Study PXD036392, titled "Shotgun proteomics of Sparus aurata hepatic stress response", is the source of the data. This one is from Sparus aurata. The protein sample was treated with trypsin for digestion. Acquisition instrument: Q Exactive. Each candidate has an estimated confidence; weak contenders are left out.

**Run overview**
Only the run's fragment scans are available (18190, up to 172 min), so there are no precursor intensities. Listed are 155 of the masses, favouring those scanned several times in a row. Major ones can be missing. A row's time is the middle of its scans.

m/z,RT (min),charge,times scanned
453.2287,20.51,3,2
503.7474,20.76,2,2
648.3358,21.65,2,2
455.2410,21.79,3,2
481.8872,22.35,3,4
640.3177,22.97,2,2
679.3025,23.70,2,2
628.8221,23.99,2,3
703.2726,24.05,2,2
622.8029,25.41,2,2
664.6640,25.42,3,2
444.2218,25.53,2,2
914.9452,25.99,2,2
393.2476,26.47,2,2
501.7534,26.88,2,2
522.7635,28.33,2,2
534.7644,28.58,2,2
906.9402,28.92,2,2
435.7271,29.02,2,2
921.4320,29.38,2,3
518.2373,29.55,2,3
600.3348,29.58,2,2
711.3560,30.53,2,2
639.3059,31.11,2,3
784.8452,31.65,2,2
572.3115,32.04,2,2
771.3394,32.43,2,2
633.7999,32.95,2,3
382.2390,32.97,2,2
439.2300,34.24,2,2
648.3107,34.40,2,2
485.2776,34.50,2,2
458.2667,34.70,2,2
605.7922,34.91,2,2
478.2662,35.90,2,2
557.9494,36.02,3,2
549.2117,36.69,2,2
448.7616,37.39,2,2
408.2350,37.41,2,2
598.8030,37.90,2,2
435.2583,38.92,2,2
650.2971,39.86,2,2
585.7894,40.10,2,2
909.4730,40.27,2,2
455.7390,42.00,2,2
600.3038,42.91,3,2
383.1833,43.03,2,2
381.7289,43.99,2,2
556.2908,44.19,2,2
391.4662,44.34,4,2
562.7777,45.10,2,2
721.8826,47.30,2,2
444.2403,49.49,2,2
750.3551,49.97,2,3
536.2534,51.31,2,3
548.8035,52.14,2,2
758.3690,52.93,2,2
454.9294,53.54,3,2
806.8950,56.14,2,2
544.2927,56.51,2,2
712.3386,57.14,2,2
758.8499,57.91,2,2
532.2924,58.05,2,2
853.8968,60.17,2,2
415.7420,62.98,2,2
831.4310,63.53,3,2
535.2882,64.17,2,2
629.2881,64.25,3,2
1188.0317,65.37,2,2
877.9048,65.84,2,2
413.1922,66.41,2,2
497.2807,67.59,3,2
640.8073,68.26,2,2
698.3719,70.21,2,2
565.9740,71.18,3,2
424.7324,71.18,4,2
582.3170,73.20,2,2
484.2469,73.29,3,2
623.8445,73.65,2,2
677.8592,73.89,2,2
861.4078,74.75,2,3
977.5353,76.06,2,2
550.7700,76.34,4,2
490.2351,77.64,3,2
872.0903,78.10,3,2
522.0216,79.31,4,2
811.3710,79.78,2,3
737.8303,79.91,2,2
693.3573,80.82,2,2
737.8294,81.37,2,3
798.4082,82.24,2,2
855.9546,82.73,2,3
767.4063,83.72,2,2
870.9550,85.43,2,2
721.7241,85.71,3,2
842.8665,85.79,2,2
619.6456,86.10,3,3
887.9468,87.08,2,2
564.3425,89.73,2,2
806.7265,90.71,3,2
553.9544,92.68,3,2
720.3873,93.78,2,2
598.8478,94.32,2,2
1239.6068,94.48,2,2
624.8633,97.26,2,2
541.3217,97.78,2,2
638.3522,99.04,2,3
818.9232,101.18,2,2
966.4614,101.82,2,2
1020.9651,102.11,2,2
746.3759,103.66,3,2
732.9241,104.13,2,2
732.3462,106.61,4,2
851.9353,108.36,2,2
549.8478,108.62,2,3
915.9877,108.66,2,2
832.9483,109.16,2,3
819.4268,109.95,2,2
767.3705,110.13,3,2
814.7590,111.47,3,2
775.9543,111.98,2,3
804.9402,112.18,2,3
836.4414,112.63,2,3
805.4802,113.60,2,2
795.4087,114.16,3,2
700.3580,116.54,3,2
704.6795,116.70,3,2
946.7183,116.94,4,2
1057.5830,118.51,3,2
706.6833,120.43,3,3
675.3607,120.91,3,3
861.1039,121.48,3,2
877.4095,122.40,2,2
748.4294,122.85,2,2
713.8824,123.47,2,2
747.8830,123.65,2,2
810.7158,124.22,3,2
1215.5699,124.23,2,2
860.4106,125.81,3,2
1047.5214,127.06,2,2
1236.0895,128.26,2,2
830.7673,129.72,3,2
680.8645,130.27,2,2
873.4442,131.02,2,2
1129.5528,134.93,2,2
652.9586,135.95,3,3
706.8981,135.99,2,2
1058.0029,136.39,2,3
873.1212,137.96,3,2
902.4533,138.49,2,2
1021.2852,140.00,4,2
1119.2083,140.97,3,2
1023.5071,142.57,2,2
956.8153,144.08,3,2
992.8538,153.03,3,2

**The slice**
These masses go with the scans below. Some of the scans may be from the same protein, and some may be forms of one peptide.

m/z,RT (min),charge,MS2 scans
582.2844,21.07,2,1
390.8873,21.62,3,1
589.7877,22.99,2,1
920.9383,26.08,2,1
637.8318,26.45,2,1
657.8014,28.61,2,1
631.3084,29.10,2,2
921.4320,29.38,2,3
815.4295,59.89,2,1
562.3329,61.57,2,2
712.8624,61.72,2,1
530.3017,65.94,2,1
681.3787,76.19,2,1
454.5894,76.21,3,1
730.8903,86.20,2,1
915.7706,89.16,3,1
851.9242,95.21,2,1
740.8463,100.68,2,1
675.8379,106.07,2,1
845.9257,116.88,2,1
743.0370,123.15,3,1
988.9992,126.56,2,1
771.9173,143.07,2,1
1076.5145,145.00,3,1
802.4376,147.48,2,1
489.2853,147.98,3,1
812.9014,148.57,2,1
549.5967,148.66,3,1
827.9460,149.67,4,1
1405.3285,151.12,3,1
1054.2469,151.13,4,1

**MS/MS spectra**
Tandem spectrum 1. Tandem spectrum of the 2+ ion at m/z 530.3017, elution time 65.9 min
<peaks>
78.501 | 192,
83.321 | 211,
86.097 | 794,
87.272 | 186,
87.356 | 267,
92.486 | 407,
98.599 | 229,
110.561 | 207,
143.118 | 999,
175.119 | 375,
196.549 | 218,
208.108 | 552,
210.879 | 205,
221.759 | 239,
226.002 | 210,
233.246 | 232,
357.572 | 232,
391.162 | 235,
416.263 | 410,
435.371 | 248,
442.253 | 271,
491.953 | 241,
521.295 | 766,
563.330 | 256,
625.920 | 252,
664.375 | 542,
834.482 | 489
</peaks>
Leading candidate: QPGITFAVAR
Assignment confidence: 99%
Annotated peaks:
<peaks>
78.501 | 192 "none",
83.321 | 211 "none",
86.097 | 794 "imm(L/I)",
87.272 | 186 "none",
87.356 | 267 "none",
92.486 | 407 "none",
98.599 | 229 "none",
110.561 | 207 "none",
143.118 | 999 "none",
175.119 | 375 "y1",
196.549 | 218 "none",
208.108 | 552 "b2-H2O",
210.879 | 205 "none",
221.759 | 239 "none",
226.002 | 210 "none",
233.246 | 232 "none",
357.572 | 232 "none",
391.162 | 235 "none",
416.263 | 410 "y4",
435.371 | 248 "none",
442.253 | 271 "none",
491.953 | 241 "none",
521.295 | 766 "precursor-H2O(2+)",
563.330 | 256 "y5",
625.920 | 252 "none",
664.375 | 542 "y6",
834.482 | 489 "y8"
</peaks>

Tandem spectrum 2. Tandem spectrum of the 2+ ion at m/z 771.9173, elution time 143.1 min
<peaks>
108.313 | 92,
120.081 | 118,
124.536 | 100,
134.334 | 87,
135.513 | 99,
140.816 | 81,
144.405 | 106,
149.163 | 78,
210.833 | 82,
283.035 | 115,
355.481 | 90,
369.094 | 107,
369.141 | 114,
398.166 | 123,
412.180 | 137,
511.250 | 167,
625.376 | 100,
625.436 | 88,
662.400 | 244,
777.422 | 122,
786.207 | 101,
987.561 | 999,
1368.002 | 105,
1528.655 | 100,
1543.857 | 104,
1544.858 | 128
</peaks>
Leading candidate: VGDNGLPLDLIFNR
Assignment confidence: 60%
Competing matches: anything else [40%]
Annotated peaks:
<peaks>
108.313 | 92 "none",
120.081 | 118 "imm(F)",
124.536 | 100 "none",
134.334 | 87 "none",
135.513 | 99 "none",
140.816 | 81 "none",
144.405 | 106 "none",
149.163 | 78 "none",
210.833 | 82 "none",
283.035 | 115 "none",
355.481 | 90 "none",
369.094 | 107 "none",
369.141 | 114 "b4-NH3",
398.166 | 123 "none",
412.180 | 137 "none",
511.250 | 167 "none",
625.376 | 100 "none",
625.436 | 88 "none",
662.400 | 244 "y5",
777.422 | 122 "y6",
786.207 | 101 "none",
987.561 | 999 "y8",
1368.002 | 105 "none",
1528.655 | 100 "none",
1543.857 | 104 "none",
1544.858 | 128 "none"
</peaks>

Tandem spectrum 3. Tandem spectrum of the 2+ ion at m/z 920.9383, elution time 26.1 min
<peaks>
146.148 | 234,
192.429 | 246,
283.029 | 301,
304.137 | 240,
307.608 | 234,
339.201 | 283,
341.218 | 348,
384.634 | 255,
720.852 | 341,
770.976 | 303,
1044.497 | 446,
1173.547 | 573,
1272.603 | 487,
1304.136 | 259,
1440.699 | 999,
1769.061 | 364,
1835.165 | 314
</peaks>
Leading candidate: AANGSPAVESSDATANGPPK
Assignment confidence: 90%
Annotated peaks:
<peaks>
146.148 | 234 "none",
192.429 | 246 "none",
283.029 | 301 "none",
304.137 | 240 "none",
307.608 | 234 "none",
339.201 | 283 "none",
341.218 | 348 "y3",
384.634 | 255 "none",
720.852 | 341 "y15(2+)",
770.976 | 303 "none",
1044.497 | 446 "y11",
1173.547 | 573 "y12",
1272.603 | 487 "y13",
1304.136 | 259 "none",
1440.699 | 999 "y15",
1769.061 | 364 "none",
1835.165 | 314 "none"
</peaks>

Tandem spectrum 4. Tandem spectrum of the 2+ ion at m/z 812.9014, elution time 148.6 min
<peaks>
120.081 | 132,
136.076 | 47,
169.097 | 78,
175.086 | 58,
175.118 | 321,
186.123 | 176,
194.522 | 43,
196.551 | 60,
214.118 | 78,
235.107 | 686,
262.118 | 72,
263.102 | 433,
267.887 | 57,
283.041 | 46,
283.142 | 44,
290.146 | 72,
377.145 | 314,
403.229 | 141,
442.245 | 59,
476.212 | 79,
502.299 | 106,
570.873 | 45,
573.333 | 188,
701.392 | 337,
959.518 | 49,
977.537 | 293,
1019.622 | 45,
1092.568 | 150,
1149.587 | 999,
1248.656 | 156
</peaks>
Leading candidate: DFNVGDYIQAVLDR
Assignment confidence: 99%
Annotated peaks:
<peaks>
120.081 | 132 "imm(F)",
136.076 | 47 "imm(Y)",
169.097 | 78 "none",
175.086 | 58 "none",
175.118 | 321 "y1",
186.123 | 176 "int. NV-CO",
194.522 | 43 "none",
196.551 | 60 "none",
214.118 | 78 "int. NV",
235.107 | 686 "a2",
262.118 | 72 "int. FN",
263.102 | 433 "b2",
267.887 | 57 "none",
283.041 | 46 "none",
283.142 | 44 "none",
290.146 | 72 "y2",
377.145 | 314 "b3",
403.229 | 141 "y3",
442.245 | 59 "none",
476.212 | 79 "b4",
502.299 | 106 "y4",
570.873 | 45 "none",
573.333 | 188 "y5",
701.392 | 337 "y6",
959.518 | 49 "none",
977.537 | 293 "y8",
1019.622 | 45 "none",
1092.568 | 150 "y9",
1149.587 | 999 "y10",
1248.656 | 156 "y11"
</peaks>

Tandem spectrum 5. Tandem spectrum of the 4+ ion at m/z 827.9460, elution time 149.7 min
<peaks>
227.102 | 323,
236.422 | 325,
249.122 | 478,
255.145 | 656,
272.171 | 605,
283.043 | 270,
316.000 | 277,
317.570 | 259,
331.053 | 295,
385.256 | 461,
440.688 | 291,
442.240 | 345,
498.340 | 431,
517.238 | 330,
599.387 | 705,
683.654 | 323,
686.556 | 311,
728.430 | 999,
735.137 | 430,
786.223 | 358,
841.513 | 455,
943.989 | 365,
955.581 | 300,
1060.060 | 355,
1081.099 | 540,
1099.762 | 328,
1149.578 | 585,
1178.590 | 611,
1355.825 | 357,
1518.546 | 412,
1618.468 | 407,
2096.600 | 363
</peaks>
Leading candidate: TFAYTNHTVLPEALERWPVELLETLLPR
Assignment confidence: 90%
Annotated peaks:
<peaks>
227.102 | 323 "none",
236.422 | 325 "none",
249.122 | 478 "b2",
255.145 | 656 "y2-NH3",
272.171 | 605 "y2",
283.043 | 270 "none",
316.000 | 277 "none",
317.570 | 259 "none",
331.053 | 295 "none",
385.256 | 461 "y3",
440.688 | 291 "none",
442.240 | 345 "none",
498.340 | 431 "y4",
517.238 | 330 "none",
599.387 | 705 "y5",
683.654 | 323 "none",
686.556 | 311 "none",
728.430 | 999 "y6",
735.137 | 430 "none",
786.223 | 358 "none",
841.513 | 455 "y7",
943.989 | 365 "none",
955.581 | 300 "none",
1060.060 | 355 "none",
1081.099 | 540 "y18(2+)",
1099.762 | 328 "none",
1149.578 | 585 "none",
1178.590 | 611 "none",
1355.825 | 357 "none",
1518.546 | 412 "none",
1618.468 | 407 "none",
2096.600 | 363 "none"
</peaks>

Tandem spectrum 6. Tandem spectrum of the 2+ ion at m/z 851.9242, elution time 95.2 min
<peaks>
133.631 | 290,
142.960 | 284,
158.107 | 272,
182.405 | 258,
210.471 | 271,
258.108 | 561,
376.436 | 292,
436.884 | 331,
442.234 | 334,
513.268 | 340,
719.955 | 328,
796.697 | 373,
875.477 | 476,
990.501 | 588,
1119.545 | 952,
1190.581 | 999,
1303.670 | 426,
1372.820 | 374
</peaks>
Leading candidate: AAAGELAEDSGLC[Carbamidomethyl]VLAR
Assignment confidence: 90%
Annotated peaks:
<peaks>
133.631 | 290 "none",
142.960 | 284 "none",
158.107 | 272 "none",
182.405 | 258 "none",
210.471 | 271 "none",
258.108 | 561 "int. AGE",
376.436 | 292 "none",
436.884 | 331 "none",
442.234 | 334 "none",
513.268 | 340 "b6",
719.955 | 328 "none",
796.697 | 373 "none",
875.477 | 476 "y8",
990.501 | 588 "y9",
1119.545 | 952 "y10",
1190.581 | 999 "y11",
1303.670 | 426 "y12",
1372.820 | 374 "none"
</peaks>

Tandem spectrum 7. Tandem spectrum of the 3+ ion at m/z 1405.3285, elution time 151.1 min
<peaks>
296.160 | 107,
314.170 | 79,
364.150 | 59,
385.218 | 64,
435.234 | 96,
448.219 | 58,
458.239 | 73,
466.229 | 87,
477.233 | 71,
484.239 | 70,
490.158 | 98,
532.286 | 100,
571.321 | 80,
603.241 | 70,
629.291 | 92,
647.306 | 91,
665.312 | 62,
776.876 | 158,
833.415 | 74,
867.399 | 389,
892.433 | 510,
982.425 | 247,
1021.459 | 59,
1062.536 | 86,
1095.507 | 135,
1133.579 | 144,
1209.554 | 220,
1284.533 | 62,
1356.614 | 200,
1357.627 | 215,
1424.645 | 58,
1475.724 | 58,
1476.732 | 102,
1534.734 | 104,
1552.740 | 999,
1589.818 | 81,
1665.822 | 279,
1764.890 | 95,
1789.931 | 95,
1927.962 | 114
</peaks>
Leading candidate: EALSTYGTDSQMTSLLDQMDVYVLPVFNIDGYDFTHK
Assignment confidence: 90%
Annotated peaks:
<peaks>
296.160 | 107 "b3-H2O",
314.170 | 79 "b3",
364.150 | 59 "int. DFT",
385.218 | 64 "y3",
435.234 | 96 "none",
448.219 | 58 "none",
458.239 | 73 "int. PVFN",
466.229 | 87 "none",
477.233 | 71 "int. DVYV",
484.239 | 70 "b5-H2O",
490.158 | 98 "int. DQMD",
532.286 | 100 "y4",
571.321 | 80 "int. PVFNI",
603.241 | 70 "none",
629.291 | 92 "none",
647.306 | 91 "none",
665.312 | 62 "b6",
776.876 | 158 "y13(2+)",
833.415 | 74 "y14(2+)",
867.399 | 389 "y7",
892.433 | 510 "none",
982.425 | 247 "y8",
1021.459 | 59 "none",
1062.536 | 86 "none",
1095.507 | 135 "y9",
1133.579 | 144 "none",
1209.554 | 220 "y10",
1284.533 | 62 "b12",
1356.614 | 200 "y11",
1357.627 | 215 "y11+i",
1424.645 | 58 "none",
1475.724 | 58 "none",
1476.732 | 102 "none",
1534.734 | 104 "y13-H2O",
1552.740 | 999 "y13",
1589.818 | 81 "none",
1665.822 | 279 "y14",
1764.890 | 95 "y15",
1789.931 | 95 "none",
1927.962 | 114 "y16"
</peaks>
Likely also present: ENTADDNFLSLLNEVAGIPAASMPYR/2 at m/z 1404.68, with 435.234 is y3 | 892.433 is y8 | 1062.536 is y10 | 1133.579 is y11 | 1475.724 is y14

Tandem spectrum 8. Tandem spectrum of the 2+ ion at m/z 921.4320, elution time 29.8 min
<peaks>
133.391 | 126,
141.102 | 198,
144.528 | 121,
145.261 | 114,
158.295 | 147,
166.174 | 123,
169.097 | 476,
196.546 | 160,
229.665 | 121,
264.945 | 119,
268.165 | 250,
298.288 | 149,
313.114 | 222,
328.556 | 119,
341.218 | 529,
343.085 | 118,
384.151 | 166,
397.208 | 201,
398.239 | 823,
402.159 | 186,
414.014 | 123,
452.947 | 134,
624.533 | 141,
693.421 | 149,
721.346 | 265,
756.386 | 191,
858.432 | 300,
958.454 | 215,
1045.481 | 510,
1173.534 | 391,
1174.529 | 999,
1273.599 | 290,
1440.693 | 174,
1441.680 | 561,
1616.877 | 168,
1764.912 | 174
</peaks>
Compared with scan 3, the neutral mass is about 0.99 Da heavier. Recurring here: that scan's y3. Shifted by that mass, divided by the ion's charge: that scan's y11 to 1045.481, y12 to 1174.529, y13 to 1273.599, y15 to 1441.680, y15(2+) to 721.346.
Leading candidate: AANGSPAVESSDATAN[Deamidated]GPPK
Assignment confidence: 85%
Competing matches: anything else [15%]
Annotated peaks:
<peaks>
133.391 | 126 "none",
141.102 | 198 "int. PA-CO",
144.528 | 121 "none",
145.261 | 114 "none",
158.295 | 147 "none",
166.174 | 123 "none",
169.097 | 476 "int. PA",
196.546 | 160 "none",
229.665 | 121 "none",
264.945 | 119 "none",
268.165 | 250 "int. PAV",
298.288 | 149 "none",
313.114 | 222 "none",
328.556 | 119 "none",
341.218 | 529 "y3",
343.085 | 118 "none",
384.151 | 166 "b5-NH3",
397.208 | 201 "int. PAVE",
398.239 | 823 "y4",
402.159 | 186 "none",
414.014 | 123 "none",
452.947 | 134 "none",
624.533 | 141 "none",
693.421 | 149 "none",
721.346 | 265 "y15(2+)",
756.386 | 191 "y8",
858.432 | 300 "none",
958.454 | 215 "y10",
1045.481 | 510 "y11",
1173.534 | 391 "none",
1174.529 | 999 "y12",
1273.599 | 290 "y13",
1440.693 | 174 "none",
1441.680 | 561 "y15",
1616.877 | 168 "none",
1764.912 | 174 "none"
</peaks>

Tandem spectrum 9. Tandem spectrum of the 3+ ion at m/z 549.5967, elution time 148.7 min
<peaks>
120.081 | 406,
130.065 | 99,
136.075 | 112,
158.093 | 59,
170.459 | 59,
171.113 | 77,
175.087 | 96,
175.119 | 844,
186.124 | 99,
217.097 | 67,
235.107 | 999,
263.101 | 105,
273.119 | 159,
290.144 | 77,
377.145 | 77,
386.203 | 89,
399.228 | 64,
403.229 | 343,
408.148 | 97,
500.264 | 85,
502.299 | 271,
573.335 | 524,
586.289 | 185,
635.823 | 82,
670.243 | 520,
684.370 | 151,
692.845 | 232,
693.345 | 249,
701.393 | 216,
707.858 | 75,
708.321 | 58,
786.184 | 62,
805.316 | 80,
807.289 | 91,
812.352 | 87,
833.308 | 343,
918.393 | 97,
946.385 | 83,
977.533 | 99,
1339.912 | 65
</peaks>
Compared with scan 4, the neutral mass is about 21.98 Da heavier. Recurring here: that scan's b3, y1, y2, y3, y4, y5, y6 and y8.
Leading candidate: DFNVGDYIQAVLDR with a sodium ion in place of a proton (+21.982 Da); the site is not settled
Assignment confidence: 90%
Annotated peaks:
<peaks>
120.081 | 406 "imm(F)",
130.065 | 99 "none",
136.075 | 112 "imm(Y)",
158.093 | 59 "y1-NH3",
170.459 | 59 "none",
171.113 | 77 "int. AV",
175.087 | 96 "none",
175.119 | 844 "y1",
186.124 | 99 "none",
217.097 | 67 "none",
235.107 | 999 "a2",
263.101 | 105 "b2",
273.119 | 159 "y2-NH3",
290.144 | 77 "y2",
377.145 | 77 "b3",
386.203 | 89 "y3-NH3",
399.228 | 64 "y7-NH3(2+)",
403.229 | 343 "y3",
408.148 | 97 "int. NVGD[Cation:Na]",
500.264 | 85 "none",
502.299 | 271 "y4",
573.335 | 524 "y5",
586.289 | 185 "y10(2+)",
635.823 | 82 "y11(2+)",
670.243 | 520 "b6",
684.370 | 151 "y6-NH3",
692.845 | 232 "y12(2+)",
693.345 | 249 "y12(2+)+i",
701.393 | 216 "y6",
707.858 | 75 "none",
708.321 | 58 "none",
786.184 | 62 "none",
805.316 | 80 "a7",
807.289 | 91 "none",
812.352 | 87 "none",
833.308 | 343 "b7",
918.393 | 97 "a8",
946.385 | 83 "b8",
977.533 | 99 "y8",
1339.912 | 65 "none"
</peaks>

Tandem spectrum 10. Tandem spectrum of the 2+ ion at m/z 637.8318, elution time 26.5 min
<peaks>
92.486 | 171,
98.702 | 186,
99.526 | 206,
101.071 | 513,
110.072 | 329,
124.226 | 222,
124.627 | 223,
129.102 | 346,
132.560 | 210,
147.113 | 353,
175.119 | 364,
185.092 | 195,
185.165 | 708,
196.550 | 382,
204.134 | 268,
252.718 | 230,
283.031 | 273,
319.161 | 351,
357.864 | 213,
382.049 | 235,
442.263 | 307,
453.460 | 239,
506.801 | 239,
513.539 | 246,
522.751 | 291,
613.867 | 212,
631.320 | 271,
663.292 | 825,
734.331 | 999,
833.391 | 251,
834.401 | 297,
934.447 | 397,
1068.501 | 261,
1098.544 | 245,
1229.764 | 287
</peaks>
Leading candidate: VLQTVAGGETDGK
Assignment confidence: 99%
Annotated peaks:
<peaks>
92.486 | 171 "none",
98.702 | 186 "none",
99.526 | 206 "none",
101.071 | 513 "imm(Q)",
110.072 | 329 "none",
124.226 | 222 "none",
124.627 | 223 "none",
129.102 | 346 "y1-H2O",
132.560 | 210 "none",
147.113 | 353 "y1",
175.119 | 364 "none",
185.092 | 195 "none",
185.165 | 708 "a2",
196.550 | 382 "none",
204.134 | 268 "y2",
252.718 | 230 "none",
283.031 | 273 "none",
319.161 | 351 "y3",
357.864 | 213 "none",
382.049 | 235 "none",
442.263 | 307 "b4",
453.460 | 239 "none",
506.801 | 239 "none",
513.539 | 246 "none",
522.751 | 291 "y11-H2O(2+)",
613.867 | 212 "none",
631.320 | 271 "none",
663.292 | 825 "y7",
734.331 | 999 "y8",
833.391 | 251 "y9",
834.401 | 297 "none",
934.447 | 397 "y10",
1068.501 | 261 "none",
1098.544 | 245 "none",
1229.764 | 287 "none"
</peaks>

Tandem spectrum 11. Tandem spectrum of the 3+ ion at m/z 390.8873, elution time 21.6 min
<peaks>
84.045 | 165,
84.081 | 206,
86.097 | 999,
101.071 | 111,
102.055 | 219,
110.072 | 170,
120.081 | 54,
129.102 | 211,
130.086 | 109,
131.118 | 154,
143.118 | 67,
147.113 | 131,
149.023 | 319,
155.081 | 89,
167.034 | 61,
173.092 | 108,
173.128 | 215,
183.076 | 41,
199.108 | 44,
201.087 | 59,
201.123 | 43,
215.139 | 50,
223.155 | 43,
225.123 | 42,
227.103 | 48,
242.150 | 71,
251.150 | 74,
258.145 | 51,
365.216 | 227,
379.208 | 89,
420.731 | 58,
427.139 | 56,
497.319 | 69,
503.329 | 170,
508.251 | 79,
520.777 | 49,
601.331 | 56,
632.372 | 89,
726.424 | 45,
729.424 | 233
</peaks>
Leading candidate: LQAEPESLRK
Assignment confidence: 99%
Annotated peaks:
<peaks>
84.045 | 165 "imm(E-H2O)",
84.081 | 206 "imm(K-NH3)",
86.097 | 999 "imm(L/I)",
101.071 | 111 "imm(Q)",
102.055 | 219 "imm(E)",
110.072 | 170 "none",
120.081 | 54 "none",
129.102 | 211 "y1-H2O",
130.086 | 109 "y1-NH3",
131.118 | 154 "none",
143.118 | 67 "none",
147.113 | 131 "y1",
149.023 | 319 "none",
155.081 | 89 "none",
167.034 | 61 "none",
173.092 | 108 "int. AE-CO",
173.128 | 215 "int. SL-CO",
183.076 | 41 "int. AE-H2O",
199.108 | 44 "int. EP-CO",
201.087 | 59 "int. AE",
201.123 | 43 "int. SL",
215.139 | 50 "none",
223.155 | 43 "none",
225.123 | 42 "b2-NH3",
227.103 | 48 "int. EP",
242.150 | 71 "b2",
251.150 | 74 "none",
258.145 | 51 "none",
365.216 | 227 "y6(2+)",
379.208 | 89 "none",
420.731 | 58 "y7-H2O(2+)",
427.139 | 56 "none",
497.319 | 69 "none",
503.329 | 170 "y4",
508.251 | 79 "none",
520.777 | 49 "y9-NH3(2+)",
601.331 | 56 "none",
632.372 | 89 "y5",
726.424 | 45 "none",
729.424 | 233 "y6"
</peaks>

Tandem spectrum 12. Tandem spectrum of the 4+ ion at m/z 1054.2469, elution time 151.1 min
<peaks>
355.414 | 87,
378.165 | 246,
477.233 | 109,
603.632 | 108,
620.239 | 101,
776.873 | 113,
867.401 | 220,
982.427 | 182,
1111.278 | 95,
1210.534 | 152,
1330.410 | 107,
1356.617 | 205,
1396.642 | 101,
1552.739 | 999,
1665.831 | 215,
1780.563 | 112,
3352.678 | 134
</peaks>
The same neutral mass as scan 7, at another charge and at about the same time. Shared peaks include scan 7's y7, y8, y11, y13, y13(2+) and y14.
Leading candidate: EALSTYGTDSQMTSLLDQMDVYVLPVFNIDGYDFTHK
Assignment confidence: 60%
Competing matches: anything else [40%]
Annotated peaks:
<peaks>
355.414 | 87 "none",
378.165 | 246 "int. DVY",
477.233 | 109 "int. DVYV",
603.632 | 108 "none",
620.239 | 101 "none",
776.873 | 113 "y13(2+)",
867.401 | 220 "y7",
982.427 | 182 "y8",
1111.278 | 95 "none",
1210.534 | 152 "none",
1330.410 | 107 "none",
1356.617 | 205 "y11",
1396.642 | 101 "none",
1552.739 | 999 "y13",
1665.831 | 215 "y14",
1780.563 | 112 "none",
3352.678 | 134 "none"
</peaks>

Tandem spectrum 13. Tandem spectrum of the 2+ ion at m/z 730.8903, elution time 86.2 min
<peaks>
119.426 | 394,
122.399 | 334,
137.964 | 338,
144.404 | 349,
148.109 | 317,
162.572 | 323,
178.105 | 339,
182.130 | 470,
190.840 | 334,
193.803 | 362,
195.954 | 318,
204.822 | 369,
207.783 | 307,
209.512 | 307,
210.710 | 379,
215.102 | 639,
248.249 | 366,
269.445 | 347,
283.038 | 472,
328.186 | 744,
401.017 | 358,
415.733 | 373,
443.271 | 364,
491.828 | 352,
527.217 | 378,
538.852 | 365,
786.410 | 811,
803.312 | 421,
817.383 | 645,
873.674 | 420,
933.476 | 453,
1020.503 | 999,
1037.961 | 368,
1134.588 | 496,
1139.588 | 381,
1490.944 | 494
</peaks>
Leading candidate: VDLLSFTGSTHVGK
Assignment confidence: 90%
Annotated peaks:
<peaks>
119.426 | 394 "none",
122.399 | 334 "none",
137.964 | 338 "none",
144.404 | 349 "none",
148.109 | 317 "none",
162.572 | 323 "none",
178.105 | 339 "none",
182.130 | 470 "none",
190.840 | 334 "none",
193.803 | 362 "none",
195.954 | 318 "none",
204.822 | 369 "none",
207.783 | 307 "none",
209.512 | 307 "none",
210.710 | 379 "none",
215.102 | 639 "b2",
248.249 | 366 "none",
269.445 | 347 "none",
283.038 | 472 "none",
328.186 | 744 "b3",
401.017 | 358 "none",
415.733 | 373 "none",
443.271 | 364 "none",
491.828 | 352 "none",
527.217 | 378 "none",
538.852 | 365 "none",
786.410 | 811 "y8",
803.312 | 421 "none",
817.383 | 645 "none",
873.674 | 420 "none",
933.476 | 453 "y9",
1020.503 | 999 "y10",
1037.961 | 368 "none",
1134.588 | 496 "none",
1139.588 | 381 "none",
1490.944 | 494 "none"
</peaks>

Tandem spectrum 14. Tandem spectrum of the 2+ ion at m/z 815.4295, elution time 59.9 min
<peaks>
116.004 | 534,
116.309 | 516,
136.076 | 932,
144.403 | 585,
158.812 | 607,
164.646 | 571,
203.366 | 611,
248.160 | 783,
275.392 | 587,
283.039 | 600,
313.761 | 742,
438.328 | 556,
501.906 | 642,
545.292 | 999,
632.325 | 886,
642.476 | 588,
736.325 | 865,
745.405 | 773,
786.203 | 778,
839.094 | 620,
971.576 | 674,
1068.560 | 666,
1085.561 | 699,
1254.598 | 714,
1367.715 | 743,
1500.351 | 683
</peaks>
Leading candidate: VYGIESHVLSPAETK
Assignment confidence: 90%
Annotated peaks:
<peaks>
116.004 | 534 "none",
116.309 | 516 "none",
136.076 | 932 "imm(Y)",
144.403 | 585 "none",
158.812 | 607 "none",
164.646 | 571 "none",
203.366 | 611 "none",
248.160 | 783 "y2",
275.392 | 587 "none",
283.039 | 600 "none",
313.761 | 742 "none",
438.328 | 556 "none",
501.906 | 642 "none",
545.292 | 999 "y5",
632.325 | 886 "y6",
642.476 | 588 "none",
736.325 | 865 "none",
745.405 | 773 "y7",
786.203 | 778 "none",
839.094 | 620 "none",
971.576 | 674 "none",
1068.560 | 666 "y10",
1085.561 | 699 "b10",
1254.598 | 714 "none",
1367.715 | 743 "y13",
1500.351 | 683 "none"
</peaks>

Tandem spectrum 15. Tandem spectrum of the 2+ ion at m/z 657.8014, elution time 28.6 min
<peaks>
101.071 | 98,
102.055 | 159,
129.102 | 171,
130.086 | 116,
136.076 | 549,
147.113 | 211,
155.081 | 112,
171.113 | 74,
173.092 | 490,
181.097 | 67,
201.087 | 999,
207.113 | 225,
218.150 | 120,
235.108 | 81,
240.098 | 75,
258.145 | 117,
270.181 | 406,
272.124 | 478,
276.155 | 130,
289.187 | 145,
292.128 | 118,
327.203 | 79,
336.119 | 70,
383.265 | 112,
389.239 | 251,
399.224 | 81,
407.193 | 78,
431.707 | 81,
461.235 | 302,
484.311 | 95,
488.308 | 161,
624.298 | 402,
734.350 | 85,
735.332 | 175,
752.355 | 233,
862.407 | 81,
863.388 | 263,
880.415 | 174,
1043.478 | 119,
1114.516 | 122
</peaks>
Leading candidate: AEAYQQYGDAAK
Assignment confidence: 99%
Annotated peaks:
<peaks>
101.071 | 98 "imm(Q)",
102.055 | 159 "imm(E)",
129.102 | 171 "y1-H2O",
130.086 | 116 "y1-NH3",
136.076 | 549 "imm(Y)",
147.113 | 211 "y1",
155.081 | 112 "none",
171.113 | 74 "none",
173.092 | 490 "a2",
181.097 | 67 "none",
201.087 | 999 "b2",
207.113 | 225 "int. AY-CO",
218.150 | 120 "y2",
235.108 | 81 "int. AY",
240.098 | 75 "none",
258.145 | 117 "none",
270.181 | 406 "none",
272.124 | 478 "b3",
276.155 | 130 "none",
289.187 | 145 "y3",
292.128 | 118 "int. YQ",
327.203 | 79 "none",
336.119 | 70 "int. YGD",
383.265 | 112 "none",
389.239 | 251 "none",
399.224 | 81 "none",
407.193 | 78 "none",
431.707 | 81 "y8-H2O(2+)",
461.235 | 302 "y5",
484.311 | 95 "none",
488.308 | 161 "none",
624.298 | 402 "y6",
734.350 | 85 "y7-H2O",
735.332 | 175 "y7-NH3",
752.355 | 233 "y7",
862.407 | 81 "y8-H2O",
863.388 | 263 "y8-NH3",
880.415 | 174 "y8",
1043.478 | 119 "y9",
1114.516 | 122 "y10"
</peaks>

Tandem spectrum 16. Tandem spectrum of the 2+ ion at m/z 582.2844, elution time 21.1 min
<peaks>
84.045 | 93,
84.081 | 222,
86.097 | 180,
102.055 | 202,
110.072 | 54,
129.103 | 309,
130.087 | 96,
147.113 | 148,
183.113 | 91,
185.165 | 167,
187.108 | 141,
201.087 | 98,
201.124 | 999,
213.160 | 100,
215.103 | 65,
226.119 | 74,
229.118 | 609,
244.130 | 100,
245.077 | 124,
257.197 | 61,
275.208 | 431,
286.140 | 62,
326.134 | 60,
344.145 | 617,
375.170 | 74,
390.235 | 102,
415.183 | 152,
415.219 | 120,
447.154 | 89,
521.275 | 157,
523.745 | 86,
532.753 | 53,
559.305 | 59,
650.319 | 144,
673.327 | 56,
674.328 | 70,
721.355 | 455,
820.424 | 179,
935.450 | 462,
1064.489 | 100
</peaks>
Leading candidate: VEDVAEMDKK
Assignment confidence: 99%
Annotated peaks:
<peaks>
84.045 | 93 "imm(E-H2O)",
84.081 | 222 "imm(K-NH3)",
86.097 | 180 "none",
102.055 | 202 "imm(E)",
110.072 | 54 "none",
129.103 | 309 "y1-H2O",
130.087 | 96 "y1-NH3",
147.113 | 148 "y1",
183.113 | 91 "none",
185.165 | 167 "none",
187.108 | 141 "int. DV-CO",
201.087 | 98 "int. AE",
201.124 | 999 "a2",
213.160 | 100 "none",
215.103 | 65 "int. DV",
226.119 | 74 "none",
229.118 | 609 "b2",
244.130 | 100 "int. DK",
245.077 | 124 "int. ED",
257.197 | 61 "y2-H2O",
275.208 | 431 "y2",
286.140 | 62 "int. DVA",
326.134 | 60 "b3-H2O",
344.145 | 617 "b3",
375.170 | 74 "int. MDK",
390.235 | 102 "y3",
415.183 | 152 "int. EDVA",
415.219 | 120 "none",
447.154 | 89 "int. AEMD",
521.275 | 157 "y4",
523.745 | 86 "y9-H2O(2+)",
532.753 | 53 "y9(2+)",
559.305 | 59 "none",
650.319 | 144 "y5",
673.327 | 56 "none",
674.328 | 70 "none",
721.355 | 455 "y6",
820.424 | 179 "y7",
935.450 | 462 "y8",
1064.489 | 100 "y9"
</peaks>

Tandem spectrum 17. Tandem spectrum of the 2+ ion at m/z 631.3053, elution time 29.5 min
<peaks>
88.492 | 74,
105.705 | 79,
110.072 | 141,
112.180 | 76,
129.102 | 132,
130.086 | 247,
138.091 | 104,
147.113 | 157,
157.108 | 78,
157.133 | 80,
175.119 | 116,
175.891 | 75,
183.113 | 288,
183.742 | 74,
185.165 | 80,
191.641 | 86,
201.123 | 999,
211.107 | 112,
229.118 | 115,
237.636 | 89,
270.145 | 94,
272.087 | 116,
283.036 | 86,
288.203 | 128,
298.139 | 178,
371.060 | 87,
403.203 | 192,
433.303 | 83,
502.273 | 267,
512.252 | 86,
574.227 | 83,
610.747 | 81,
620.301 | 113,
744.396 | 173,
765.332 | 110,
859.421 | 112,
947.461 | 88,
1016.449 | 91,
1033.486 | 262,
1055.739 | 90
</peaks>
Leading candidate: EVSSDIEVNNR
Assignment confidence: 99%
Annotated peaks:
<peaks>
88.492 | 74 "none",
105.705 | 79 "none",
110.072 | 141 "none",
112.180 | 76 "none",
129.102 | 132 "none",
130.086 | 247 "none",
138.091 | 104 "none",
147.113 | 157 "none",
157.108 | 78 "y1-H2O",
157.133 | 80 "none",
175.119 | 116 "y1",
175.891 | 75 "none",
183.113 | 288 "none",
183.742 | 74 "none",
185.165 | 80 "none",
191.641 | 86 "none",
201.123 | 999 "a2",
211.107 | 112 "b2-H2O",
229.118 | 115 "b2",
237.636 | 89 "none",
270.145 | 94 "none",
272.087 | 116 "none",
283.036 | 86 "none",
288.203 | 128 "none",
298.139 | 178 "b3-H2O",
371.060 | 87 "none",
403.203 | 192 "y3",
433.303 | 83 "none",
502.273 | 267 "y4",
512.252 | 86 "none",
574.227 | 83 "none",
610.747 | 81 "none",
620.301 | 113 "none",
744.396 | 173 "y6",
765.332 | 110 "none",
859.421 | 112 "none",
947.461 | 88 "none",
1016.449 | 91 "none",
1033.486 | 262 "y9",
1055.739 | 90 "none"
</peaks>

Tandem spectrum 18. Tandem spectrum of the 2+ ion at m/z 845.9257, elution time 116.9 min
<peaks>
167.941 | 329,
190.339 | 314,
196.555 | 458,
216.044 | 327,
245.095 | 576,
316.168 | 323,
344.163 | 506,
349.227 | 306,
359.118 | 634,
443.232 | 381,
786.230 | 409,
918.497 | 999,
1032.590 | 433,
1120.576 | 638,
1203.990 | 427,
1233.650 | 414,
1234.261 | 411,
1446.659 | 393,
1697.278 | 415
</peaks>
Leading candidate: EDNVMAITSALQTAAR
Assignment confidence: 60%
Competing matches: anything else [40%]
Annotated peaks:
<peaks>
167.941 | 329 "none",
190.339 | 314 "none",
196.555 | 458 "none",
216.044 | 327 "none",
245.095 | 576 "none",
316.168 | 323 "int. MAI",
344.163 | 506 "none",
349.227 | 306 "none",
359.118 | 634 "b3",
443.232 | 381 "none",
786.230 | 409 "none",
918.497 | 999 "y9",
1032.590 | 433 "none",
1120.576 | 638 "none",
1203.990 | 427 "none",
1233.650 | 414 "y12",
1234.261 | 411 "none",
1446.659 | 393 "none",
1697.278 | 415 "none"
</peaks>

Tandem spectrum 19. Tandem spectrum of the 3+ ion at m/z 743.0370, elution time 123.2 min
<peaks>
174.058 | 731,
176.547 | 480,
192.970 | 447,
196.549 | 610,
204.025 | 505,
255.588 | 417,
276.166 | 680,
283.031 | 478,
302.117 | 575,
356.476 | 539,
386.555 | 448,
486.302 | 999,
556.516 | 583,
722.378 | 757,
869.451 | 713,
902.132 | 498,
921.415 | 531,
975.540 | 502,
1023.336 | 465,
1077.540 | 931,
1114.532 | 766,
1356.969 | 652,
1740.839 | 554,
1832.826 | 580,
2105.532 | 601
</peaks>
Leading candidate: [Acetyl]-MQTPAESILHSGYFHPTLR
Assignment confidence: 60%
Competing matches: anything else [40%]
Annotated peaks:
<peaks>
174.058 | 731 "b1",
176.547 | 480 "none",
192.970 | 447 "none",
196.549 | 610 "none",
204.025 | 505 "none",
255.588 | 417 "none",
276.166 | 680 "none",
283.031 | 478 "none",
302.117 | 575 "b2",
356.476 | 539 "none",
386.555 | 448 "none",
486.302 | 999 "y4",
556.516 | 583 "none",
722.378 | 757 "none",
869.451 | 713 "none",
902.132 | 498 "none",
921.415 | 531 "none",
975.540 | 502 "none",
1023.336 | 465 "none",
1077.540 | 931 "y9",
1114.532 | 766 "none",
1356.969 | 652 "none",
1740.839 | 554 "none",
1832.826 | 580 "none",
2105.532 | 601 "none"
</peaks>

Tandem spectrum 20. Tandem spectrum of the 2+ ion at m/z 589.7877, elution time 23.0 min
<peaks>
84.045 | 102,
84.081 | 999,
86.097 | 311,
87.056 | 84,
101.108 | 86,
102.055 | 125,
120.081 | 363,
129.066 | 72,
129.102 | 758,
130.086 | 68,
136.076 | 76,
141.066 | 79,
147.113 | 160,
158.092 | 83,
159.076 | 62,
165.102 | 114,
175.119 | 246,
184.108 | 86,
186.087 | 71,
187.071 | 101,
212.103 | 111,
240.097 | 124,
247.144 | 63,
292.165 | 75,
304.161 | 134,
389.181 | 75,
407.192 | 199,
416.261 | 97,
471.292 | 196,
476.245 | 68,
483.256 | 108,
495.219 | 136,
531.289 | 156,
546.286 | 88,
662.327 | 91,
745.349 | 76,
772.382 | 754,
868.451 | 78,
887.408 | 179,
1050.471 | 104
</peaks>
Leading candidate: KYDPELEER
Assignment confidence: 99%
Annotated peaks:
<peaks>
84.045 | 102 "imm(E-H2O)",
84.081 | 999 "imm(K-NH3)",
86.097 | 311 "imm(L/I)",
87.056 | 84 "none",
101.108 | 86 "a1",
102.055 | 125 "imm(E)",
120.081 | 363 "none",
129.066 | 72 "none",
129.102 | 758 "none",
130.086 | 68 "none",
136.076 | 76 "imm(Y)",
141.066 | 79 "none",
147.113 | 160 "none",
158.092 | 83 "y1-NH3",
159.076 | 62 "none",
165.102 | 114 "none",
175.119 | 246 "y1",
184.108 | 86 "none",
186.087 | 71 "none",
187.071 | 101 "none",
212.103 | 111 "none",
240.097 | 124 "none",
247.144 | 63 "none",
292.165 | 75 "b2",
304.161 | 134 "y2",
389.181 | 75 "b3-H2O",
407.192 | 199 "b3",
416.261 | 97 "none",
471.292 | 196 "none",
476.245 | 68 "none",
483.256 | 108 "none",
495.219 | 136 "none",
531.289 | 156 "none",
546.286 | 88 "y4",
662.327 | 91 "none",
745.349 | 76 "none",
772.382 | 754 "y6",
868.451 | 78 "none",
887.408 | 179 "y7",
1050.471 | 104 "y8"
</peaks>

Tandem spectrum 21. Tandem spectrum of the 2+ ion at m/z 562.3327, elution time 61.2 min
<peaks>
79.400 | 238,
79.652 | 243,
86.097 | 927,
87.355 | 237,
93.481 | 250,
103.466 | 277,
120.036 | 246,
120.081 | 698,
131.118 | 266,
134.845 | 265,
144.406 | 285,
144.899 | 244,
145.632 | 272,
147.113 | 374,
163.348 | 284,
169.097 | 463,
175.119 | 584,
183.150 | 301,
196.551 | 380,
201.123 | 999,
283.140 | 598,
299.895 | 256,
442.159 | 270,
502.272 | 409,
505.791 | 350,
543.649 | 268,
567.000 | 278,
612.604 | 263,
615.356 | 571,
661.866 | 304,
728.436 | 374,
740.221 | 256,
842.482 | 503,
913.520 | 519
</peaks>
Leading candidate: unidentified

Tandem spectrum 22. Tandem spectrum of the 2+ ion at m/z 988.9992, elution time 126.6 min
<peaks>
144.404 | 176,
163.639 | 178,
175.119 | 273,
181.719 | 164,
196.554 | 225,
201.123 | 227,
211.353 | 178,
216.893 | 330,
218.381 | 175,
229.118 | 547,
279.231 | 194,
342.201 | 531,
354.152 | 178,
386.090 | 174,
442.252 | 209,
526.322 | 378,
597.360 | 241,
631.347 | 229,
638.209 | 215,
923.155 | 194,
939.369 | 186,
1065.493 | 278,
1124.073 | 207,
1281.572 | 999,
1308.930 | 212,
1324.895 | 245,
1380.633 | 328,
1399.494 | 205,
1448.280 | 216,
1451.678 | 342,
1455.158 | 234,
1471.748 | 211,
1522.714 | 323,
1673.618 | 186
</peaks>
Leading candidate: DILLAAVSEDSTMTQINR
Assignment confidence: 99%
Annotated peaks:
<peaks>
144.404 | 176 "none",
163.639 | 178 "none",
175.119 | 273 "y1",
181.719 | 164 "none",
196.554 | 225 "none",
201.123 | 227 "a2",
211.353 | 178 "none",
216.893 | 330 "none",
218.381 | 175 "none",
229.118 | 547 "b2",
279.231 | 194 "none",
342.201 | 531 "b3",
354.152 | 178 "none",
386.090 | 174 "none",
442.252 | 209 "none",
526.322 | 378 "b5",
597.360 | 241 "b6",
631.347 | 229 "y5",
638.209 | 215 "none",
923.155 | 194 "none",
939.369 | 186 "none",
1065.493 | 278 "y9",
1124.073 | 207 "none",
1281.572 | 999 "y11",
1308.930 | 212 "none",
1324.895 | 245 "none",
1380.633 | 328 "y12",
1399.494 | 205 "none",
1448.280 | 216 "none",
1451.678 | 342 "y13",
1455.158 | 234 "none",
1471.748 | 211 "none",
1522.714 | 323 "y14",
1673.618 | 186 "none"
</peaks>

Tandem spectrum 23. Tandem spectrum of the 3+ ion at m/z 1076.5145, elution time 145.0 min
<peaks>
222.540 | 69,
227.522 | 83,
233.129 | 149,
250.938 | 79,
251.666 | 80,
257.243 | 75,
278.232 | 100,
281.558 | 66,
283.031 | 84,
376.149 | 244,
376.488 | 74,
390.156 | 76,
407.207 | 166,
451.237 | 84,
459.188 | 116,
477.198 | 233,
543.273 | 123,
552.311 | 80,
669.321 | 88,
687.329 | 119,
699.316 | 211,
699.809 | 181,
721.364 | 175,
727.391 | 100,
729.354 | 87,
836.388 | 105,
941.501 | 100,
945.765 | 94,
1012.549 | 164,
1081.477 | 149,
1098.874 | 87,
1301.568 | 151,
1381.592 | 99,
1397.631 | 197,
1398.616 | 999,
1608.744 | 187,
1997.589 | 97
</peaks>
Leading candidate: WVDTQVVLAMPYDTPIPGYMNN[Deamidated]TVNTMR
Assignment confidence: 85%
Competing matches: anything else [15%]
Annotated peaks:
<peaks>
222.540 | 69 "none",
227.522 | 83 "none",
233.129 | 149 "none",
250.938 | 79 "none",
251.666 | 80 "none",
257.243 | 75 "none",
278.232 | 100 "none",
281.558 | 66 "none",
283.031 | 84 "none",
376.149 | 244 "int. PYD",
376.488 | 74 "none",
390.156 | 76 "none",
407.207 | 166 "y3",
451.237 | 84 "none",
459.188 | 116 "none",
477.198 | 233 "int. PYDT",
543.273 | 123 "none",
552.311 | 80 "none",
669.321 | 88 "none",
687.329 | 119 "int. PYDTPI",
699.316 | 211 "none",
699.809 | 181 "y12(2+)",
721.364 | 175 "y6",
727.391 | 100 "none",
729.354 | 87 "b6",
836.388 | 105 "y7",
941.501 | 100 "b8",
945.765 | 94 "none",
1012.549 | 164 "b9",
1081.477 | 149 "y9",
1098.874 | 87 "none",
1301.568 | 151 "y11",
1381.592 | 99 "y12-NH3",
1397.631 | 197 "none",
1398.616 | 999 "y12",
1608.744 | 187 "y14",
1997.589 | 97 "none"
</peaks>

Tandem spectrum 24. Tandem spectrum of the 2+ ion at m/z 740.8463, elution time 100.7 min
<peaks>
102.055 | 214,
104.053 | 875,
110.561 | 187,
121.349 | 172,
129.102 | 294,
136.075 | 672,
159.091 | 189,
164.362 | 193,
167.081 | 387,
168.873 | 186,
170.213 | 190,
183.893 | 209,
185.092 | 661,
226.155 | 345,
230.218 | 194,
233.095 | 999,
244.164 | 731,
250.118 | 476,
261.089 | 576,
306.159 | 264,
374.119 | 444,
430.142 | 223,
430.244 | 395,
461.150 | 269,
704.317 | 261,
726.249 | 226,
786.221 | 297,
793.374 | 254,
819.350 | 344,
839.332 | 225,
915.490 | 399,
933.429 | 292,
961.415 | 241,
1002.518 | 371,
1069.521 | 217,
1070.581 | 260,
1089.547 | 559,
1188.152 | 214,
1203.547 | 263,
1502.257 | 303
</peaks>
Leading candidate: EMMSSGEVLSWPK
Assignment confidence: 99%
Annotated peaks:
<peaks>
102.055 | 214 "a1",
104.053 | 875 "imm(M)",
110.561 | 187 "none",
121.349 | 172 "none",
129.102 | 294 "y1-H2O",
136.075 | 672 "none",
159.091 | 189 "imm(W)",
164.362 | 193 "none",
167.081 | 387 "none",
168.873 | 186 "none",
170.213 | 190 "none",
183.893 | 209 "none",
185.092 | 661 "none",
226.155 | 345 "y2-H2O",
230.218 | 194 "none",
233.095 | 999 "a2",
244.164 | 731 "y2",
250.118 | 476 "none",
261.089 | 576 "b2",
306.159 | 264 "none",
374.119 | 444 "b3-H2O",
430.142 | 223 "none",
430.244 | 395 "y3",
461.150 | 269 "b4-H2O",
704.317 | 261 "none",
726.249 | 226 "none",
786.221 | 297 "none",
793.374 | 254 "none",
819.350 | 344 "none",
839.332 | 225 "none",
915.490 | 399 "y8",
933.429 | 292 "none",
961.415 | 241 "none",
1002.518 | 371 "y9",
1069.521 | 217 "none",
1070.581 | 260 "none",
1089.547 | 559 "y10",
1188.152 | 214 "none",
1203.547 | 263 "none",
1502.257 | 303 "none"
</peaks>

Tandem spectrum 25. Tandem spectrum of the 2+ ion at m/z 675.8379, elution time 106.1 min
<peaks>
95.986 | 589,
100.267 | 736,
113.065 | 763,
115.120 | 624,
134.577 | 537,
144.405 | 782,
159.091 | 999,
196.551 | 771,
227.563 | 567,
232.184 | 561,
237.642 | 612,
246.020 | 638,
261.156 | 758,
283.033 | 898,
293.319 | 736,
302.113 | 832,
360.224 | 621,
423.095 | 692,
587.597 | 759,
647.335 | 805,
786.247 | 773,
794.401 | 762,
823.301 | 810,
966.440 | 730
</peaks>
Leading candidate: AADWLFTADVNK
Assignment confidence: 90%
Annotated peaks:
<peaks>
95.986 | 589 "none",
100.267 | 736 "none",
113.065 | 763 "none",
115.120 | 624 "none",
134.577 | 537 "none",
144.405 | 782 "none",
159.091 | 999 "imm(W)",
196.551 | 771 "none",
227.563 | 567 "none",
232.184 | 561 "none",
237.642 | 612 "none",
246.020 | 638 "none",
261.156 | 758 "y2",
283.033 | 898 "none",
293.319 | 736 "none",
302.113 | 832 "none",
360.224 | 621 "y3",
423.095 | 692 "none",
587.597 | 759 "none",
647.335 | 805 "y6",
786.247 | 773 "none",
794.401 | 762 "y7",
823.301 | 810 "none",
966.440 | 730 "none"
</peaks>

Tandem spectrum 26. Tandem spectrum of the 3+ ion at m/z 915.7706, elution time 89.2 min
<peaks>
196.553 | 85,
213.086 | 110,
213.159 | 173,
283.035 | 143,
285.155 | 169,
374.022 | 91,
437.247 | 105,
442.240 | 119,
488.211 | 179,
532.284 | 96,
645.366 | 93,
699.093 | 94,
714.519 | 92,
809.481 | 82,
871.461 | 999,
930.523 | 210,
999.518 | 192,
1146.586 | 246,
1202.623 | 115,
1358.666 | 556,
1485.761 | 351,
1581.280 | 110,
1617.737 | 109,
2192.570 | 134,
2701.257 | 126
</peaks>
Leading candidate: NGLDSAYSTYTSPWGTNPSQETIKK
Assignment confidence: 60%
Competing matches: anything else [40%]
Annotated peaks:
<peaks>
196.553 | 85 "none",
213.086 | 110 "none",
213.159 | 173 "none",
283.035 | 143 "none",
285.155 | 169 "b3",
374.022 | 91 "none",
437.247 | 105 "none",
442.240 | 119 "none",
488.211 | 179 "none",
532.284 | 96 "none",
645.366 | 93 "none",
699.093 | 94 "none",
714.519 | 92 "none",
809.481 | 82 "none",
871.461 | 999 "none",
930.523 | 210 "y8",
999.518 | 192 "none",
1146.586 | 246 "none",
1202.623 | 115 "y11",
1358.666 | 556 "none",
1485.761 | 351 "y13",
1581.280 | 110 "none",
1617.737 | 109 "none",
2192.570 | 134 "none",
2701.257 | 126 "none"
</peaks>
Likely also present: VIGSDPDFQPELAAAGSR/2 at m/z 915.46, with 213.159 is b2 | 532.284 is y6 | 645.366 is y7 | 871.461 is y9 | 999.518 is y10 | 1146.586 is y11 | 1358.666 is y13

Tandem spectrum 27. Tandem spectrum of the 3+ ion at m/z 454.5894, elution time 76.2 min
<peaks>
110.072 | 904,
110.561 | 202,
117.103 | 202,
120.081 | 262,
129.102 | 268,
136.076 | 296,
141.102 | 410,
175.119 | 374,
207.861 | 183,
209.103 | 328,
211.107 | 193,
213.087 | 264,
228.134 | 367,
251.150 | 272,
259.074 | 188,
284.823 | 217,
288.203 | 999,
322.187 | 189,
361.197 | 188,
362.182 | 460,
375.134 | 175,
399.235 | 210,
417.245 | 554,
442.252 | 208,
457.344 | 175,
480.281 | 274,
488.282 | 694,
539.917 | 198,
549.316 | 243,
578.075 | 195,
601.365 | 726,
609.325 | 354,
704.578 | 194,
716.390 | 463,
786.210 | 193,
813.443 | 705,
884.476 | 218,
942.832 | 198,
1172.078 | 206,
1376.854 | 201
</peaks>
Leading candidate: VQLHAPDLAELR
Assignment confidence: 99%
Annotated peaks:
<peaks>
110.072 | 904 "imm(H)",
110.561 | 202 "none",
117.103 | 202 "none",
120.081 | 262 "none",
129.102 | 268 "none",
136.076 | 296 "none",
141.102 | 410 "none",
175.119 | 374 "y1",
207.861 | 183 "none",
209.103 | 328 "int. HA",
211.107 | 193 "b2-NH3",
213.087 | 264 "int. PD",
228.134 | 367 "b2",
251.150 | 272 "int. LH",
259.074 | 188 "none",
284.823 | 217 "none",
288.203 | 999 "y2",
322.187 | 189 "int. LHA",
361.197 | 188 "none",
362.182 | 460 "none",
375.134 | 175 "none",
399.235 | 210 "y3-H2O",
417.245 | 554 "y3",
442.252 | 208 "none",
457.344 | 175 "none",
480.281 | 274 "none",
488.282 | 694 "y4",
539.917 | 198 "none",
549.316 | 243 "b5",
578.075 | 195 "none",
601.365 | 726 "y5",
609.325 | 354 "none",
704.578 | 194 "none",
716.390 | 463 "y6",
786.210 | 193 "none",
813.443 | 705 "y7",
884.476 | 218 "y8",
942.832 | 198 "none",
1172.078 | 206 "none",
1376.854 | 201 "none"
</peaks>

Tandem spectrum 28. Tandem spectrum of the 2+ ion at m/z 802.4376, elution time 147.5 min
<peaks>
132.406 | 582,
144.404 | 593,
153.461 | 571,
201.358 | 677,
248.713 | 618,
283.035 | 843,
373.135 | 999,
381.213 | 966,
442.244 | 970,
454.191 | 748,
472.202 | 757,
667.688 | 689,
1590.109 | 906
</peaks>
Leading candidate: EDQVIQLVNAIFSK
Assignment confidence: 60%
Competing matches: anything else [40%]
Annotated peaks:
<peaks>
132.406 | 582 "none",
144.404 | 593 "none",
153.461 | 571 "none",
201.358 | 677 "none",
248.713 | 618 "none",
283.035 | 843 "none",
373.135 | 999 "b3",
381.213 | 966 "y3",
442.244 | 970 "none",
454.191 | 748 "b4-H2O",
472.202 | 757 "b4",
667.688 | 689 "none",
1590.109 | 906 "none"
</peaks>

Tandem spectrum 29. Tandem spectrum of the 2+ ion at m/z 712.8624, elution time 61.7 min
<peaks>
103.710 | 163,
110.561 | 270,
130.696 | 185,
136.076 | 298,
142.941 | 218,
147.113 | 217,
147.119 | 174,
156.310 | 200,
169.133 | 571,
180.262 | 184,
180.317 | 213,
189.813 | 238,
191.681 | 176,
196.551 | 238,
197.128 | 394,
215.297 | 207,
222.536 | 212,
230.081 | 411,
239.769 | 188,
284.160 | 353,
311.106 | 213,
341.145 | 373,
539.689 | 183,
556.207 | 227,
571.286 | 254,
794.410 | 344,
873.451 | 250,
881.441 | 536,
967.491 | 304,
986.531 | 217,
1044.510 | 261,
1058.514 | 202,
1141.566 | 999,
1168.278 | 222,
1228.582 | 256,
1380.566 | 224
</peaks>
Leading candidate: PVSPYSGYTGQLR
Assignment confidence: 90%
Annotated peaks:
<peaks>
103.710 | 163 "none",
110.561 | 270 "none",
130.696 | 185 "none",
136.076 | 298 "imm(Y)",
142.941 | 218 "none",
147.113 | 217 "none",
147.119 | 174 "none",
156.310 | 200 "none",
169.133 | 571 "a2",
180.262 | 184 "none",
180.317 | 213 "none",
189.813 | 238 "none",
191.681 | 176 "none",
196.551 | 238 "none",
197.128 | 394 "b2",
215.297 | 207 "none",
222.536 | 212 "none",
230.081 | 411 "none",
239.769 | 188 "none",
284.160 | 353 "b3",
311.106 | 213 "none",
341.145 | 373 "none",
539.689 | 183 "none",
556.207 | 227 "none",
571.286 | 254 "y10(2+)",
794.410 | 344 "y7",
873.451 | 250 "none",
881.441 | 536 "y8",
967.491 | 304 "none",
986.531 | 217 "none",
1044.510 | 261 "y9",
1058.514 | 202 "none",
1141.566 | 999 "y10",
1168.278 | 222 "none",
1228.582 | 256 "y11",
1380.566 | 224 "none"
</peaks>

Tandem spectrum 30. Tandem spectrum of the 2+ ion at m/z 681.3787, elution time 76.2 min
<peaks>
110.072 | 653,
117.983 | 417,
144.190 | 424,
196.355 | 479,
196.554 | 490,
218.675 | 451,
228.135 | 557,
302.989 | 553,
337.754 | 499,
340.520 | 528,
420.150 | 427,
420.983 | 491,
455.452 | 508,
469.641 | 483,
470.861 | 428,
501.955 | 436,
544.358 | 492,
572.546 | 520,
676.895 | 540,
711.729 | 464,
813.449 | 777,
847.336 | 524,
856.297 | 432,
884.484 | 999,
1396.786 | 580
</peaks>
Same neutral mass as scan 27, in a different charge state and at about the same time. Shared peaks include scan 27's b2, y7 and y8.
Leading candidate: VQLHAPDLAELR
Assignment confidence: 90%
Annotated peaks:
<peaks>
110.072 | 653 "imm(H)",
117.983 | 417 "none",
144.190 | 424 "none",
196.355 | 479 "none",
196.554 | 490 "none",
218.675 | 451 "none",
228.135 | 557 "b2",
302.989 | 553 "none",
337.754 | 499 "none",
340.520 | 528 "none",
420.150 | 427 "none",
420.983 | 491 "none",
455.452 | 508 "none",
469.641 | 483 "none",
470.861 | 428 "none",
501.955 | 436 "none",
544.358 | 492 "none",
572.546 | 520 "none",
676.895 | 540 "none",
711.729 | 464 "none",
813.449 | 777 "y7",
847.336 | 524 "none",
856.297 | 432 "none",
884.484 | 999 "y8",
1396.786 | 580 "none"
</peaks>

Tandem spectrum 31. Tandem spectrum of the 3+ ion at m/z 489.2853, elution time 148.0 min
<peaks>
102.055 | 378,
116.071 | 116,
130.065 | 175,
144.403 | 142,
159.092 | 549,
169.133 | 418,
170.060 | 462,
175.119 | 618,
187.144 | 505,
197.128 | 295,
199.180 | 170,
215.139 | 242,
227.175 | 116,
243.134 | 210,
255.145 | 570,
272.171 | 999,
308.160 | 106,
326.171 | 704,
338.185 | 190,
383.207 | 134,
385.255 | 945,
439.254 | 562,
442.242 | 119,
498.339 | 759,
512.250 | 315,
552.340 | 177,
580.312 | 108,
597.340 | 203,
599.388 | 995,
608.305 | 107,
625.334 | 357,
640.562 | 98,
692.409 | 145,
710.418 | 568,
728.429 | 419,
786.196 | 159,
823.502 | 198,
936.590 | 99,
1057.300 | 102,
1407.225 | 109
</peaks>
Against scan 5, the neutral mass is about 1842.92 Da lighter. Recurring here: that scan's y2, y3, y4, y5 and y6.
Leading candidate: WPVELLETLLPR
Assignment confidence: 99%
Annotated peaks:
<peaks>
102.055 | 378 "imm(E)",
116.071 | 116 "none",
130.065 | 175 "none",
144.403 | 142 "none",
159.092 | 549 "imm(W)",
169.133 | 418 "int. PV-CO",
170.060 | 462 "none",
175.119 | 618 "y1",
187.144 | 505 "int. TL-CO",
197.128 | 295 "int. PV",
199.180 | 170 "int. LL-CO",
215.139 | 242 "int. TL",
227.175 | 116 "int. LL",
243.134 | 210 "int. EL",
255.145 | 570 "y2-NH3",
272.171 | 999 "y2",
308.160 | 106 "int. PVE-H2O",
326.171 | 704 "int. PVE",
338.185 | 190 "none",
383.207 | 134 "b3",
385.255 | 945 "y3",
439.254 | 562 "int. PVEL",
442.242 | 119 "none",
498.339 | 759 "y4",
512.250 | 315 "b4",
552.340 | 177 "int. PVELL",
580.312 | 108 "none",
597.340 | 203 "a5",
599.388 | 995 "y5",
608.305 | 107 "none",
625.334 | 357 "b5",
640.562 | 98 "none",
692.409 | 145 "none",
710.418 | 568 "y6-H2O",
728.429 | 419 "y6",
786.196 | 159 "none",
823.502 | 198 "y7-H2O",
936.590 | 99 "y8-H2O",
1057.300 | 102 "none",
1407.225 | 109 "none"
</peaks>

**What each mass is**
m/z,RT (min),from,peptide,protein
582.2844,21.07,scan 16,VEDVAEMDKK,PYGL
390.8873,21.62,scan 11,LQAEPESLRK,CLTA
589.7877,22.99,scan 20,KYDPELEER,TAGLN
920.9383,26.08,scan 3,AANGSPAVESSDATANGPPK,VARS1
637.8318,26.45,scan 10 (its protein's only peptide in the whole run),VLQTVAGGETDGK,ADO (rests on one peptide)
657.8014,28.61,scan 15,AEAYQQYGDAAK,FLOT2
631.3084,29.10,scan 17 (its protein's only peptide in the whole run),EVSSDIEVNNR,Glycine N-acyltransferase-like protein (A0A671YNK0) (rests on one peptide)
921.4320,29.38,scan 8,AANGSPAVESSDATAN[Deamidated]GPPK,VARS1
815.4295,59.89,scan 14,VYGIESHVLSPAETK,SARDH
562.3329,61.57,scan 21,unknown,-
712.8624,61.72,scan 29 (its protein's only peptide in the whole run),PVSPYSGYTGQLR,GPRC5C (rests on one peptide)
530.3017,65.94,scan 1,QPGITFAVAR,napsa
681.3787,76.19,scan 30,VQLHAPDLAELR,C11orf54
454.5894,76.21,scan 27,VQLHAPDLAELR,C11orf54
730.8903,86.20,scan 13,VDLLSFTGSTHVGK,ALDH7A1
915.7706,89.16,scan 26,NGLDSAYSTYTSPWGTNPSQETIKK (uncertain),"CEL, if the peptide is right"
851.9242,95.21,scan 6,AAAGELAEDSGLC[Carbamidomethyl]VLAR,EFHD2
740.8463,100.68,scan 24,EMMSSGEVLSWPK,TYMP
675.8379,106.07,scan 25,AADWLFTADVNK,SARDH
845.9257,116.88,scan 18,EDNVMAITSALQTAAR (uncertain),"RPN2, if the peptide is right"
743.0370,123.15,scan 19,[Acetyl]-MQTPAESILHSGYFHPTLR (uncertain),"ALAD, if the peptide is right"
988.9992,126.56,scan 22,DILLAAVSEDSTMTQINR,RPN2
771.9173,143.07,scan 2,VGDNGLPLDLIFNR (uncertain),"Flavin-containing monooxygenase (A0A671V0K1), if the peptide is right"
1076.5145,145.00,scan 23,WVDTQVVLAMPYDTPIPGYMNN[Deamidated]TVNTMR,PYGL
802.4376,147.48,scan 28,EDQVIQLVNAIFSK (uncertain),"RPN2, if the peptide is right"
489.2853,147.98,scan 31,WPVELLETLLPR,PYGL
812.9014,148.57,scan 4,DFNVGDYIQAVLDR,PYGL
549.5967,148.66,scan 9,DFNVGDYIQAVLDR with a sodium ion in place of a proton (+21.982 Da); the site is not settled,PYGL
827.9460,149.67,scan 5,TFAYTNHTVLPEALERWPVELLETLLPR,PYGL
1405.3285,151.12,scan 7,EALSTYGTDSQMTSLLDQMDVYVLPVFNIDGYDFTHK,CPB1
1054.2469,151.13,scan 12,EALSTYGTDSQMTSLLDQMDVYVLPVFNIDGYDFTHK (uncertain),"CPB1, if the peptide is right"

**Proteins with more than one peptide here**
- Scans 4, 5, 9, 16, 23 and 31: 5 peptides of Alpha-1,4 glucan phosphorylase (PYGL, A0A671WEA0). These scans cover residues 216-243, 257-270, 370-397 and 714-723 of its 853 residues.
- Scans 14 and 25: 2 peptides of Sarcosine dehydrogenase, mitochondrial (SARDH, A0A671X3W7). These scans cover residues 176-190 and 591-602 of its 921 residues.